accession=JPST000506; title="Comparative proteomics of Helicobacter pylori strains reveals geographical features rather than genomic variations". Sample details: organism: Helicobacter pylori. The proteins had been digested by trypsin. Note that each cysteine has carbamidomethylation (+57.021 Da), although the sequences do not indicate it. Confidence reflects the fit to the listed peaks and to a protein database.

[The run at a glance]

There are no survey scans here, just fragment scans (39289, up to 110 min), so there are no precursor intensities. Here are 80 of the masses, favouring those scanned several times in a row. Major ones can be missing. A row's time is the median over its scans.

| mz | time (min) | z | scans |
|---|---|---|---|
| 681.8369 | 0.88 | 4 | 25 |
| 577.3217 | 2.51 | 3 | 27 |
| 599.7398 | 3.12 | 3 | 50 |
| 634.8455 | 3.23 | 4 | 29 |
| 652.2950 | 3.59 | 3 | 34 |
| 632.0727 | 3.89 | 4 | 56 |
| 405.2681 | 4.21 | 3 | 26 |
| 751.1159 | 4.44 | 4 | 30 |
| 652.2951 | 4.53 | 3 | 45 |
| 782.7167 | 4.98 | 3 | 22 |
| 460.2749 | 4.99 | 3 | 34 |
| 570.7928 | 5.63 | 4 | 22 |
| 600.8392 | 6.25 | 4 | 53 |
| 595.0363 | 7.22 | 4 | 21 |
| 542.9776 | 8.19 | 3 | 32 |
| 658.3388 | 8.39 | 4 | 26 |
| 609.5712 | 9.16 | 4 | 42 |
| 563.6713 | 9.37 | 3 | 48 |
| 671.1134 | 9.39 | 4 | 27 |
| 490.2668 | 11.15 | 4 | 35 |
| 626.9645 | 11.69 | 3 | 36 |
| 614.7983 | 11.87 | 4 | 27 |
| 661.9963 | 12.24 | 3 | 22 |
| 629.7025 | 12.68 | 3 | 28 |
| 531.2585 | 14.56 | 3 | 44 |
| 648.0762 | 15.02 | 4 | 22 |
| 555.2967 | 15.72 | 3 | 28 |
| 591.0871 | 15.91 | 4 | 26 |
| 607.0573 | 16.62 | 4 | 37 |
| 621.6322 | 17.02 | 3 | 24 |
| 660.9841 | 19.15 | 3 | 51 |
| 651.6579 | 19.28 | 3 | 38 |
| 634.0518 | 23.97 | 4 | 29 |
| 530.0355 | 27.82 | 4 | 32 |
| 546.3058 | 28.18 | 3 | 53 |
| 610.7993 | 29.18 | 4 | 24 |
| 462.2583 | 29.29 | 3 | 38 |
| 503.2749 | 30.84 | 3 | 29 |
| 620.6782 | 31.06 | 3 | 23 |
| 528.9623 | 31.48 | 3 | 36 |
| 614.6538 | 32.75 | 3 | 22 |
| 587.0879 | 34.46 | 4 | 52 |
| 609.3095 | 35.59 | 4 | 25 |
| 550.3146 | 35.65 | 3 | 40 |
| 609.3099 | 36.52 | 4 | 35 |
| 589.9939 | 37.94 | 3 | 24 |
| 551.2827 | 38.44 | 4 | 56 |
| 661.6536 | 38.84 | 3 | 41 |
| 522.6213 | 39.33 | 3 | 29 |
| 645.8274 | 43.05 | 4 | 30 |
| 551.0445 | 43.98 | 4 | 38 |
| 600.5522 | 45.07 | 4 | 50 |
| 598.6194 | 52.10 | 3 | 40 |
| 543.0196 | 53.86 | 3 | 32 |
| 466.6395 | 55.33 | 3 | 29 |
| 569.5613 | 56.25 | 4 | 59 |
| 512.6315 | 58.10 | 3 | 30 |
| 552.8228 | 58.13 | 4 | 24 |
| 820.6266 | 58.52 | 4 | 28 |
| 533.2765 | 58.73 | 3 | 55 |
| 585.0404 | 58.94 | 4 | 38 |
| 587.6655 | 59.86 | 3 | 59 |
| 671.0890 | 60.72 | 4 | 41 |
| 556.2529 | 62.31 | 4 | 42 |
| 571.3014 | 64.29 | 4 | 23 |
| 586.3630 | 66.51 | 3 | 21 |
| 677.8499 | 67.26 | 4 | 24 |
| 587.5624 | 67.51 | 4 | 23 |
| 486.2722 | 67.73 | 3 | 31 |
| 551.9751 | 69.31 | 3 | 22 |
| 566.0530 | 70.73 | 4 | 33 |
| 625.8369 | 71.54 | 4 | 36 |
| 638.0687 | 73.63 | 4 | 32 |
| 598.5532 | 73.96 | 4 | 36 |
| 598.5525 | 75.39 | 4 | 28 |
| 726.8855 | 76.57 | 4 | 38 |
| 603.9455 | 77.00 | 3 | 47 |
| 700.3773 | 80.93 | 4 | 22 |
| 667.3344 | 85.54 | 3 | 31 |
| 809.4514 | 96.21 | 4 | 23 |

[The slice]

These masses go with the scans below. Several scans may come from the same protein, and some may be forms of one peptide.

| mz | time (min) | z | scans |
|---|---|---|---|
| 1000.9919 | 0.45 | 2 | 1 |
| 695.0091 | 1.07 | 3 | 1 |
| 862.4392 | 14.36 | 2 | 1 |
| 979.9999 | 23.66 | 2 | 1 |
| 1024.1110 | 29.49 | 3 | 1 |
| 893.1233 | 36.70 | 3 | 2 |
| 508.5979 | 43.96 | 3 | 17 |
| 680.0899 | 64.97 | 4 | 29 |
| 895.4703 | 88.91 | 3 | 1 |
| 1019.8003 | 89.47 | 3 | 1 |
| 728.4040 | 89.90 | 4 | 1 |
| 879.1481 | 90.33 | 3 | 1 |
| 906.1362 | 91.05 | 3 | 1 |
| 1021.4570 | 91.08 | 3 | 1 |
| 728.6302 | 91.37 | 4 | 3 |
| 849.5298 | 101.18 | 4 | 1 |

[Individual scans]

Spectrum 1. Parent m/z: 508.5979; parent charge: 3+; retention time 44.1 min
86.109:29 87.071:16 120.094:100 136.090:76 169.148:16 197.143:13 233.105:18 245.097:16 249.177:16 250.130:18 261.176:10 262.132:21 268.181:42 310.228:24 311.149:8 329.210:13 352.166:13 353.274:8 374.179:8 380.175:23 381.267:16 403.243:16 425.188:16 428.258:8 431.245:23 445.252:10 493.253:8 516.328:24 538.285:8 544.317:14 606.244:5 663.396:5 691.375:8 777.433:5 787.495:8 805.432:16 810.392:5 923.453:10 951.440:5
Sequence: unassigned

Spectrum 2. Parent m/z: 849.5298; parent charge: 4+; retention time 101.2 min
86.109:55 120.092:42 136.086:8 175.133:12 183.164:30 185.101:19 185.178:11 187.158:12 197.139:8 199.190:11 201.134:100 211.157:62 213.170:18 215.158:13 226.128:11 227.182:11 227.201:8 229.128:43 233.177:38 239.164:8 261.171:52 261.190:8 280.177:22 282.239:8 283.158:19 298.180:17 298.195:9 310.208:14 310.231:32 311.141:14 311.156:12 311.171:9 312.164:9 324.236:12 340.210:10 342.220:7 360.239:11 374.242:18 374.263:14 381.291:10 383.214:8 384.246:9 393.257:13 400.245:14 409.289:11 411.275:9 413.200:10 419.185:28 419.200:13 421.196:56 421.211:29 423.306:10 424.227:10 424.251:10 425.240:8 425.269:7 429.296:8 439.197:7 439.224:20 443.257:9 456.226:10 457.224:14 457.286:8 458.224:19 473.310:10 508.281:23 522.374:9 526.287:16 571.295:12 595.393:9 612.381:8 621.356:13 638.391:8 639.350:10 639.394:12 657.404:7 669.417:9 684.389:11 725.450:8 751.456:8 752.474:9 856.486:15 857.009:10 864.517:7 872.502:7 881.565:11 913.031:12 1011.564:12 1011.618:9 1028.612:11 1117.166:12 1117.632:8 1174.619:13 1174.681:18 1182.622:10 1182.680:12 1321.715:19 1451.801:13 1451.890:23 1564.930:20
Sequence: GQIKDILTTLLPLVVLLLIFYFLIVRPQR (uncertain)
Identified fragments: 1451.890 (y11), 1564.930 (y12), 1321.715 (y10-NH3), 1174.681 (y9-NH3), 400.245 (y3), 1028.612 (y8), 881.565 (y7), 1011.618 (y8-NH3), 383.214 (y3-NH3), 638.391 (y5-NH3), 751.456 (b7-NH3), 864.517 (y7-NH3)

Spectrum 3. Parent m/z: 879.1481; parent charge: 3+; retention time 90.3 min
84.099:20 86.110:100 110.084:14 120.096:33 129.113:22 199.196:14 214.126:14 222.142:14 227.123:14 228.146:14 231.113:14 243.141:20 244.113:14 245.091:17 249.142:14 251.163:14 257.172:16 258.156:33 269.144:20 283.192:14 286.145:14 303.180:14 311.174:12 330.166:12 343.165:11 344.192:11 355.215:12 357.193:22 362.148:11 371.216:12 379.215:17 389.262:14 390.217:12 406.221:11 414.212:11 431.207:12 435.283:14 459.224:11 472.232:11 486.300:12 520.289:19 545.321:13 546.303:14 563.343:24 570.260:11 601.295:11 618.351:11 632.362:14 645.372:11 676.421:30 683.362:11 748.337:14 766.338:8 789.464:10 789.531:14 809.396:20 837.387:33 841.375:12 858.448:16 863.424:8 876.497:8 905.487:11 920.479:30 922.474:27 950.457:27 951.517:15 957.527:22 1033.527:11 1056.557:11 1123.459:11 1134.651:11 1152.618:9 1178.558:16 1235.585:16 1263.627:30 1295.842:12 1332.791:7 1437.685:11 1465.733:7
Sequence: QIHLAIISEEELLILGLTEMLEK (probable)
Identified fragments: 258.156 (y2-H2O), 1263.627 (b11), 676.421 (b6), 920.479 (y8), 563.343 (b5), 520.289 (y4), 379.215 (b3), 632.362 (b11(2+)), 789.531 (b7), 546.303 (b5-NH3), 545.321 (b5-H2O), 371.216 (y3-H2O), 1033.527 (y9), 1134.651 (b10), 863.424 (y7), 876.497 (b8)

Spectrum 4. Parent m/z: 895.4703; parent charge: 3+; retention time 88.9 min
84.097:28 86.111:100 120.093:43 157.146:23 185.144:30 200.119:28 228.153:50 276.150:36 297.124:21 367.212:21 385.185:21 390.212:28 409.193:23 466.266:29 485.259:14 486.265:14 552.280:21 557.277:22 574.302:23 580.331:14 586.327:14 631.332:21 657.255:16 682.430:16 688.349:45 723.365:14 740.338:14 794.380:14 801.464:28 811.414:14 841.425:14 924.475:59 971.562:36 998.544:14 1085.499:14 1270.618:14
Sequence: AIAQNAQNIFQALMQAGILGGLANEK (probable)
Identified fragments: 924.475 (b9), 688.349 (y7), 276.150 (y2), 971.562 (y10), 390.212 (y3), 801.464 (y8), 574.302 (y5), 557.277 (y5-NH3), 631.332 (y6), 367.212 (b4-NH3), 552.280 (b6-NH3), 794.380 (b8-NH3), 486.265 (y10(2+)), 811.414 (b8), 1270.618 (b12)

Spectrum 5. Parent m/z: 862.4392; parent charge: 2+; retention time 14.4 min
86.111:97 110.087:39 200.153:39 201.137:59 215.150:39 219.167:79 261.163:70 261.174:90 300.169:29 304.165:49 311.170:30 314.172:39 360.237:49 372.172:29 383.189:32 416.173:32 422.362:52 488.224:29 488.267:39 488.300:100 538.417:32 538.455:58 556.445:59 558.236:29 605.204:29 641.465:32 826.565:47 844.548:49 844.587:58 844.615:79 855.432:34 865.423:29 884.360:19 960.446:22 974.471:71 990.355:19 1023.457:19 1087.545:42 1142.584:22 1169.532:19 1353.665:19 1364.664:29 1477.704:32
Sequence: VFLNYLEELDALER (uncertain); or VFINYLEELDALER (outside chance)
Identified fragments for the first candidate: 974.471 (y8), 304.165 (y2), 360.237 (b3), 1087.545 (y9), 488.267 (y4), 1477.704 (y12), 1364.664 (y11)

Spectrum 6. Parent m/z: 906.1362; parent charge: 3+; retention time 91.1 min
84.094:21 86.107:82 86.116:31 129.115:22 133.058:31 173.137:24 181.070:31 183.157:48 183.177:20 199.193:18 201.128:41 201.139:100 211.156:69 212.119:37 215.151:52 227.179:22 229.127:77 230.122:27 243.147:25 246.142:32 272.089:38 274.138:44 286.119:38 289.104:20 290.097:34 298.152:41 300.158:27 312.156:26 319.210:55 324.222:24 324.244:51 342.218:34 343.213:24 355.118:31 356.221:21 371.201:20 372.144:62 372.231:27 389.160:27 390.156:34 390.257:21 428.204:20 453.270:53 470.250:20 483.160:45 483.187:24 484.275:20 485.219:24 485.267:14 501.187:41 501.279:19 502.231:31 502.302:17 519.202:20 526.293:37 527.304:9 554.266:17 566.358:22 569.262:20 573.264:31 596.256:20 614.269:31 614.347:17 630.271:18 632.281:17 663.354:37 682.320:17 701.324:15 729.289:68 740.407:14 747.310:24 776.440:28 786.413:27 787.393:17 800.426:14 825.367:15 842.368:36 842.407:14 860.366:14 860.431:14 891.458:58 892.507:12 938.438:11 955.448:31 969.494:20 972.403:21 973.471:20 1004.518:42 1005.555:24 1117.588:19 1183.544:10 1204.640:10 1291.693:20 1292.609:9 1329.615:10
Sequence: DIECQTILPLLESSLLDLCLATAK (secure)
Identified fragments: 229.127 (b2), 729.289 (b6-H2O), 891.458 (y8), 319.210 (y3), 453.270 (int. PLLE), 1004.518 (y9), 201.128 (a2), 663.354 (y6), 842.368 (b7-H2O), 955.448 (b8-H2O), 502.231 (int. LDLC), 776.440 (y7), 372.231 (y4-H2O), 747.310 (b6), 356.221 (int. LLE), 973.471 (b8), 1291.693 (y12), 1117.588 (y10), 860.366 (b7), 1204.640 (y11)

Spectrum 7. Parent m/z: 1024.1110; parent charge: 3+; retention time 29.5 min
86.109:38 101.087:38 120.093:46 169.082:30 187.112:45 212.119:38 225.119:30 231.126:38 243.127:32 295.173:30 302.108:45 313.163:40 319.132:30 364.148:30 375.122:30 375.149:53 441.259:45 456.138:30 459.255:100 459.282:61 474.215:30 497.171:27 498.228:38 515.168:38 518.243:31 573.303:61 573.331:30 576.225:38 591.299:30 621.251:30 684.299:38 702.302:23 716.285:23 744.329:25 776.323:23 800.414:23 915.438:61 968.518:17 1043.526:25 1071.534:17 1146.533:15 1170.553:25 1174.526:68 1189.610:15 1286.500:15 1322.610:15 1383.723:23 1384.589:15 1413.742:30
Sequence: no peptide assigned

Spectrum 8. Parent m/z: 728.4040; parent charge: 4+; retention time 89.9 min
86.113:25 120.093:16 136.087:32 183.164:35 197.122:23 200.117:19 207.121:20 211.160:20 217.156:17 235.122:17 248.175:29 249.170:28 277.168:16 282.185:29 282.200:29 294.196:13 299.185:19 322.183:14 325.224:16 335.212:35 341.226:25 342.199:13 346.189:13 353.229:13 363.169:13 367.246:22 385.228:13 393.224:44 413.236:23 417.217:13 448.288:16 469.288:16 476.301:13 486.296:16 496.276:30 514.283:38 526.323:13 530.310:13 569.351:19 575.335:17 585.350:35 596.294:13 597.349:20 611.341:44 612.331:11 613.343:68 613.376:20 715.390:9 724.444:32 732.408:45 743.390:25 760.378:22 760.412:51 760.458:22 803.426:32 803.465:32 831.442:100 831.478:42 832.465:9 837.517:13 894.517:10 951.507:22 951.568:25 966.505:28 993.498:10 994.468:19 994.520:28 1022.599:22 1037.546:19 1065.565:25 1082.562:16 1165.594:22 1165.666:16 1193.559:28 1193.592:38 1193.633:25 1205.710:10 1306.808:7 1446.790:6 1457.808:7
Sequence: RGQATVFAYAQPIAMLAVAGGIIYLSTK (secure)
Identified fragments: 831.442 (b8), 613.343 (b6), 760.412 (b7), 611.341 (y5), 1193.592 (b11), 514.283 (b5), 585.350 (a6), 803.426 (b15(2+)), 803.465 (a8), 724.444 (y6), 496.276 (b5-H2O), 282.185 (int. PIA), 994.520 (b9), 743.390 (b7-NH3), 341.226 (int. GGII), 951.568 (y9), 1065.565 (b10), 413.236 (b4), 1022.599 (y10), 207.121 (b4(2+)), 597.349 (int. PIAMLA), 1037.546 (b21(2+)), 448.288 (y4), 596.294 (b6-NH3), 385.228 (a4), 837.517 (y7), 342.199 (b3), 363.169 (int. YAQ), 476.301 (y9(2+)), 894.517 (y8), 1457.808 (b14-NH3)

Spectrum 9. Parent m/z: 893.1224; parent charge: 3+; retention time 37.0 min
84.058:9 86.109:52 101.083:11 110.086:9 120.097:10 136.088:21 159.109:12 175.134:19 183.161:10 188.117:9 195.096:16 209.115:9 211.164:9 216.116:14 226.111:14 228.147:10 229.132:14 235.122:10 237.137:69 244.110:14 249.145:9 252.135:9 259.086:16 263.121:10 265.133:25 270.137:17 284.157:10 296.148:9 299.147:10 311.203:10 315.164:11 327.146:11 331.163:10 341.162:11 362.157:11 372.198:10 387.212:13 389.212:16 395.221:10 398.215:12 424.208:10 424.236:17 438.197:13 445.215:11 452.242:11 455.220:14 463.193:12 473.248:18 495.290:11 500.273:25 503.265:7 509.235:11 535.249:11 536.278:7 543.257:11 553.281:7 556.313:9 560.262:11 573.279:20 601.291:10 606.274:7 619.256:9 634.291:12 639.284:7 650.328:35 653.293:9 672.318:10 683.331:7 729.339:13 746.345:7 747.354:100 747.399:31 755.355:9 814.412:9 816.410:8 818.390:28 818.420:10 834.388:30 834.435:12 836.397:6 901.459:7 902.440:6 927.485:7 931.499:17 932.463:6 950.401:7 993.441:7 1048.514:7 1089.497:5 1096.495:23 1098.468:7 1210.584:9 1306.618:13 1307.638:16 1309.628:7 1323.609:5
Sequence: DFVPCGLNDLDPVSTTAKM[+15.9949]IDKPK (uncertain)
Identified fragments: 747.399 (y6), 362.157 (b3), 619.256 (b5)

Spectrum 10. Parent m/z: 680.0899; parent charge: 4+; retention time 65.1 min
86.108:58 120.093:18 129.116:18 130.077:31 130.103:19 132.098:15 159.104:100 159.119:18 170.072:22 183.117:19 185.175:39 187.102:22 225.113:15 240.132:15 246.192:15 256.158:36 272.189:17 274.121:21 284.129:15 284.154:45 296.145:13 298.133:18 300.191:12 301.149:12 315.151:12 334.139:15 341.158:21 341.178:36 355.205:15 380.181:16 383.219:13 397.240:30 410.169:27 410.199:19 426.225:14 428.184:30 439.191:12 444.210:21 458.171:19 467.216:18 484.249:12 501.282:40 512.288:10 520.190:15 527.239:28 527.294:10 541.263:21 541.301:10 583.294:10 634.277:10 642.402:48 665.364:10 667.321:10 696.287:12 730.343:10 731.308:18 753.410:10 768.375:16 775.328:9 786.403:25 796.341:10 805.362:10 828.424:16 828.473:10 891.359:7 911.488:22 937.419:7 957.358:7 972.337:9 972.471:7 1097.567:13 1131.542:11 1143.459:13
Sequence: unknown

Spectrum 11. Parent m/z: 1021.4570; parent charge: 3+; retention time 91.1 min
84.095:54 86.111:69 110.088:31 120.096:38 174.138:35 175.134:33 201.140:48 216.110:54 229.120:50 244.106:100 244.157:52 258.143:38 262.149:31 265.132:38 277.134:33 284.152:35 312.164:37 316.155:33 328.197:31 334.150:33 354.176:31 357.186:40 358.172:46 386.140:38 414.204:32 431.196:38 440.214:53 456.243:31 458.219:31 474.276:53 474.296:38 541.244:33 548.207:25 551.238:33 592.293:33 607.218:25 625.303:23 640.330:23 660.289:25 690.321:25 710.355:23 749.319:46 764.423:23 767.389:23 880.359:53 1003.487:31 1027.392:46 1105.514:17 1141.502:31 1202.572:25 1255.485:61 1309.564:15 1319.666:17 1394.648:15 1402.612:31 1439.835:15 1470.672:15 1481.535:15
Sequence: NELTLGEFVVEISDNFNNFMCDEVAR (probable)
Identified fragments: 1255.485 (y10), 440.214 (b4-H2O), 474.276 (y4), 880.359 (y7), 229.120 (y4-NH3(2+)), 749.319 (y6), 1027.392 (y8), 357.186 (b3), 328.197 (y3-NH3), 1003.487 (b9), 456.243 (y4-H2O), 458.219 (b4), 1141.502 (y9), 1402.612 (y11)

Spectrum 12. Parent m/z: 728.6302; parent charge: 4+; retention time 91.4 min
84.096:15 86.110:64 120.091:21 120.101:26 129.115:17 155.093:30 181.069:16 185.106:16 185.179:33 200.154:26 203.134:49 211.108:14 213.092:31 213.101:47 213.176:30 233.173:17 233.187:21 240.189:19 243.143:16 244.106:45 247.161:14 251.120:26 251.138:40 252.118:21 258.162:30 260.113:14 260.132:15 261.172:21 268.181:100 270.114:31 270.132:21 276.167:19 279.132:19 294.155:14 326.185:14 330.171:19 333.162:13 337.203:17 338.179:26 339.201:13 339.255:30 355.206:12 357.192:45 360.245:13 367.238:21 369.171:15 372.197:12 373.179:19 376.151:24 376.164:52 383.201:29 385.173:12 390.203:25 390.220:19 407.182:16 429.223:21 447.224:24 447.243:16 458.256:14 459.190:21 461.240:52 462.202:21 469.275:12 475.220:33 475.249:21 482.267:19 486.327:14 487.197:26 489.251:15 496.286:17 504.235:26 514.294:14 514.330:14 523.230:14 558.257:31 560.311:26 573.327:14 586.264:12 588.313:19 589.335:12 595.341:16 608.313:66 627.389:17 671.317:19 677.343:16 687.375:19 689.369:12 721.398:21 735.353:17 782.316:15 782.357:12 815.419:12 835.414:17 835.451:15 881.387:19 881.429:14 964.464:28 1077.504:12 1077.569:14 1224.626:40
Sequence: FMQPDYVLVIDPGLVFIENIFANEK (secure)
Identified fragments: 608.313 (y5), 461.240 (y4), 1224.626 (y10), 964.464 (y8), 487.197 (b4-NH3), 504.235 (b4), 251.120 (a2), 390.203 (y3), 721.398 (y6), 276.167 (y2), 373.179 (y3-NH3), 881.387 (b7), 835.414 (y7), 407.182 (b3), 782.316 (b6), 1077.569 (y9), 372.197 (y3-H2O)

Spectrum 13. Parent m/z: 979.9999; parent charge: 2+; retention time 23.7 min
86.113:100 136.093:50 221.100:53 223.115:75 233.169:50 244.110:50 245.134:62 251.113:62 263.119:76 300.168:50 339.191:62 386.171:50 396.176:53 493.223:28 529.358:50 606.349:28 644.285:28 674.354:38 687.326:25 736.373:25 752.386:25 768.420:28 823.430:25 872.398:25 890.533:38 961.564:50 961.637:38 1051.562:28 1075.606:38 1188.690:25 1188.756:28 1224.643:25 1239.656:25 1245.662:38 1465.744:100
Sequence: GSVSYGYGLNATFLQLLR (probable)
Identified fragments: 961.564 (y8), 890.533 (y7), 1075.606 (y9), 1188.690 (y10)

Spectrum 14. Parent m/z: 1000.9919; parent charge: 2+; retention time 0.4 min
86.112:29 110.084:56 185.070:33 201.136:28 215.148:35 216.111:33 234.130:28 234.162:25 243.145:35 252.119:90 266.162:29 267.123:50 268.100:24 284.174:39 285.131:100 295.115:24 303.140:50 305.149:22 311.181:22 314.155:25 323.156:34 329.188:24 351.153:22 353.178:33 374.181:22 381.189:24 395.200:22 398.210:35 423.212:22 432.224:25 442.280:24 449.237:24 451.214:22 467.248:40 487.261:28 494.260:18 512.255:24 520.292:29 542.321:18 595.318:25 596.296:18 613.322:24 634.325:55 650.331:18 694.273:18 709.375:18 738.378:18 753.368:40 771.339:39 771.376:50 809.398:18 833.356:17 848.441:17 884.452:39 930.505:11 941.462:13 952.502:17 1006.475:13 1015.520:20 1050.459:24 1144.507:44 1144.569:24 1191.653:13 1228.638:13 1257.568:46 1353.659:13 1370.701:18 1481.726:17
Sequence: NSTLSQIIEMIHNAQSSK (secure)
Identified fragments: 285.131 (b3-H2O), 634.325 (y6), 771.376 (y7), 303.140 (b3), 753.368 (y7-H2O), 884.452 (y8), 398.210 (b4-H2O), 520.292 (y5), 487.261 (int. IIEM), 432.224 (y4-NH3), 1144.569 (y10), 329.188 (int. LSQ), 449.237 (y4), 613.322 (b6-H2O), 374.181 (int. IEM), 451.214 (int. HNAQ), 1015.520 (y9), 1370.701 (y12), 1481.726 (b13), 1353.659 (y12-NH3)

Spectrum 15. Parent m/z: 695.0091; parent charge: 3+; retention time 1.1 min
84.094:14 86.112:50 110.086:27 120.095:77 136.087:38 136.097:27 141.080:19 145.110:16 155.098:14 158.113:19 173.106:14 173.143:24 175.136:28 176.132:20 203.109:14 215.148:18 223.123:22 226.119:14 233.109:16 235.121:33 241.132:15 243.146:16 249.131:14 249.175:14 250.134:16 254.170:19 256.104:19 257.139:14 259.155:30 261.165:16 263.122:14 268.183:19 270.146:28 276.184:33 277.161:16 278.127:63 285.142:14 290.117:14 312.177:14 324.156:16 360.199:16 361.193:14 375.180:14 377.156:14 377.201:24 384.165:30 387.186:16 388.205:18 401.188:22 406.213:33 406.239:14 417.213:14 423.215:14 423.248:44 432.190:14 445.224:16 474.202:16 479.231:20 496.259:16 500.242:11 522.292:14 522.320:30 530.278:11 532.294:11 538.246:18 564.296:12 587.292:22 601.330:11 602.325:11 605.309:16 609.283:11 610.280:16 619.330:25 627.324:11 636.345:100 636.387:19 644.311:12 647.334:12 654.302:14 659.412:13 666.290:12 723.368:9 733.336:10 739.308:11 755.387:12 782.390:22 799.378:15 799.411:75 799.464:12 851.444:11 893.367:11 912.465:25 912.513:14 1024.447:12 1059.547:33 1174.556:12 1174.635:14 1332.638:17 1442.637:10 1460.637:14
Sequence: ATLSSYGAGTDFLYNVFTR (probable)
Identified fragments: 636.345 (y5), 799.411 (y6), 423.248 (y3), 406.213 (y3-NH3), 1059.547 (y8), 619.330 (y5-NH3), 782.390 (y6-NH3), 1332.638 (y11), 605.309 (b6-H2O), 203.109 (y3-H2O(2+)), 522.292 (y4), 912.513 (y7), 1024.447 (b11), 1174.556 (y9), 530.278 (y8(2+)), 733.336 (b8-H2O), 1442.637 (y13-H2O)

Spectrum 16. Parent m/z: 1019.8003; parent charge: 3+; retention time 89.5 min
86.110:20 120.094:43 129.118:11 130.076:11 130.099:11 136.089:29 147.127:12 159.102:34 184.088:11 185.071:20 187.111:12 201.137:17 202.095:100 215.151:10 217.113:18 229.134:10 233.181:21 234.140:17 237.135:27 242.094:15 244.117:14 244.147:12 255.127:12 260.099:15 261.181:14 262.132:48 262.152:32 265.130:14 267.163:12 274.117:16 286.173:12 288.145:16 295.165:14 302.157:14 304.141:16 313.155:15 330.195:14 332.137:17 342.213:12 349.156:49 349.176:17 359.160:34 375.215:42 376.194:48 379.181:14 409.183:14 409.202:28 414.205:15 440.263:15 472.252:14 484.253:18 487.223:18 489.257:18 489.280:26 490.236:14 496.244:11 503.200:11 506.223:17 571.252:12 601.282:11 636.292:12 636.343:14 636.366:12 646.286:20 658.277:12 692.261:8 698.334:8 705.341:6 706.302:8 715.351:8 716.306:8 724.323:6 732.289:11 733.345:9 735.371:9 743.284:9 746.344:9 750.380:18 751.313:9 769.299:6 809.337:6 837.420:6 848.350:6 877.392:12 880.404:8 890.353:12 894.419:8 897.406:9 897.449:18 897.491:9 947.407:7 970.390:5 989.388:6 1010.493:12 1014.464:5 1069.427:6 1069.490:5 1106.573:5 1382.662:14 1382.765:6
Sequence: SNFFNSASDVWTYGVGSDLLFNFINDK (probable)
Identified fragments: 349.156 (b3), 262.132 (y2), 376.194 (y3), 359.160 (y3-NH3), 489.280 (int. DLLF), 489.257 (y4), 750.380 (y6), 897.449 (y7), 332.137 (b3-NH3), 409.183 (int. NFF), 636.343 (y5), 472.252 (y4-NH3), 490.236 (int. FIND), 1382.662 (y12), 1010.493 (y8), 751.313 (b7-NH3), 733.345 (y6-NH3), 880.404 (y7-NH3), 1069.490 (b10), 1106.573 (y9-NH3), 970.390 (b9)

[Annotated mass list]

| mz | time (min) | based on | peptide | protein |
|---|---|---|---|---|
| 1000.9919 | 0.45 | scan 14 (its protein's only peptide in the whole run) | NSTLSQIIEMIHNAQSSK | copA (rests on one peptide) |
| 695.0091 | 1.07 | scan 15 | ATLSSYGAGTDFLYNVFTR | Outer membrane protein (A0ABD4B6N4) |
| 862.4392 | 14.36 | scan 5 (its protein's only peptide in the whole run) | VFLNYLEELDALER (I or L uncertain) | Sodium:calcium antiporter (A0AAC8SAQ3) (rests on one peptide) |
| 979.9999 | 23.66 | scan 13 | GSVSYGYGLNATFLQLLR | Penicillin-binding protein 2 (A0AAE7PKP7) |
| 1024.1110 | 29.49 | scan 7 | not assigned | - |
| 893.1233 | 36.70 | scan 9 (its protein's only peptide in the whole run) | DFVPCGLNDLDPVSTTAKM[+15.9949]IDKPK (uncertain) | DUF3226 domain-containing protein (A0AAW9KNY8), if the peptide is right (rests on one peptide) |
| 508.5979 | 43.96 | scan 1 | not assigned | - |
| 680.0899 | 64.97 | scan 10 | not assigned | - |
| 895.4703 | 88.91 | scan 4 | AIAQNAQNIFQALMQAGILGGLANEK | Outer membrane protein (A0ABD4B6N4) |
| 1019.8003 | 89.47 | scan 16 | SNFFNSASDVWTYGVGSDLLFNFINDK | hopQ |
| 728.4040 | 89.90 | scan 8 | RGQATVFAYAQPIAMLAVAGGIIYLSTK | cagC |
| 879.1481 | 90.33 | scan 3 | QIHLAIISEEELLILGLTEMLEK | purD |
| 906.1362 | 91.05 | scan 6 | DIECQTILPLLESSLLDLCLATAK | purD |
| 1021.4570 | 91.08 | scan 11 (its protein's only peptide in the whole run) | NELTLGEFVVEISDNFNNFMCDEVAR | Cag pathogenicity island protein (Q75XJ9) (rests on one peptide) |
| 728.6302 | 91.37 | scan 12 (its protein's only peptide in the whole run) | FMQPDYVLVIDPGLVFIENIFANEK | porG (rests on one peptide) |
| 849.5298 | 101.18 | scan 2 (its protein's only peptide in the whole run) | GQIKDILTTLLPLVVLLLIFYFLIVRPQR (uncertain) | Sec translocon accessory complex subunit YajC (A0A1A9HAP0), if the peptide is right (rests on one peptide) |

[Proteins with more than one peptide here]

- Scans 3 and 6: 2 peptides of Phosphoribosylamine--glycine ligase (purD, A0A7K1P0B8). These scans cover residues 66-88 and 289-312 of its 424 residues.
- Scans 4 and 15: 2 peptides of Outer membrane protein (AM496_02780, A0ABD4B6N4). These scans cover residues 255-280 and 572-590 of its 696 residues.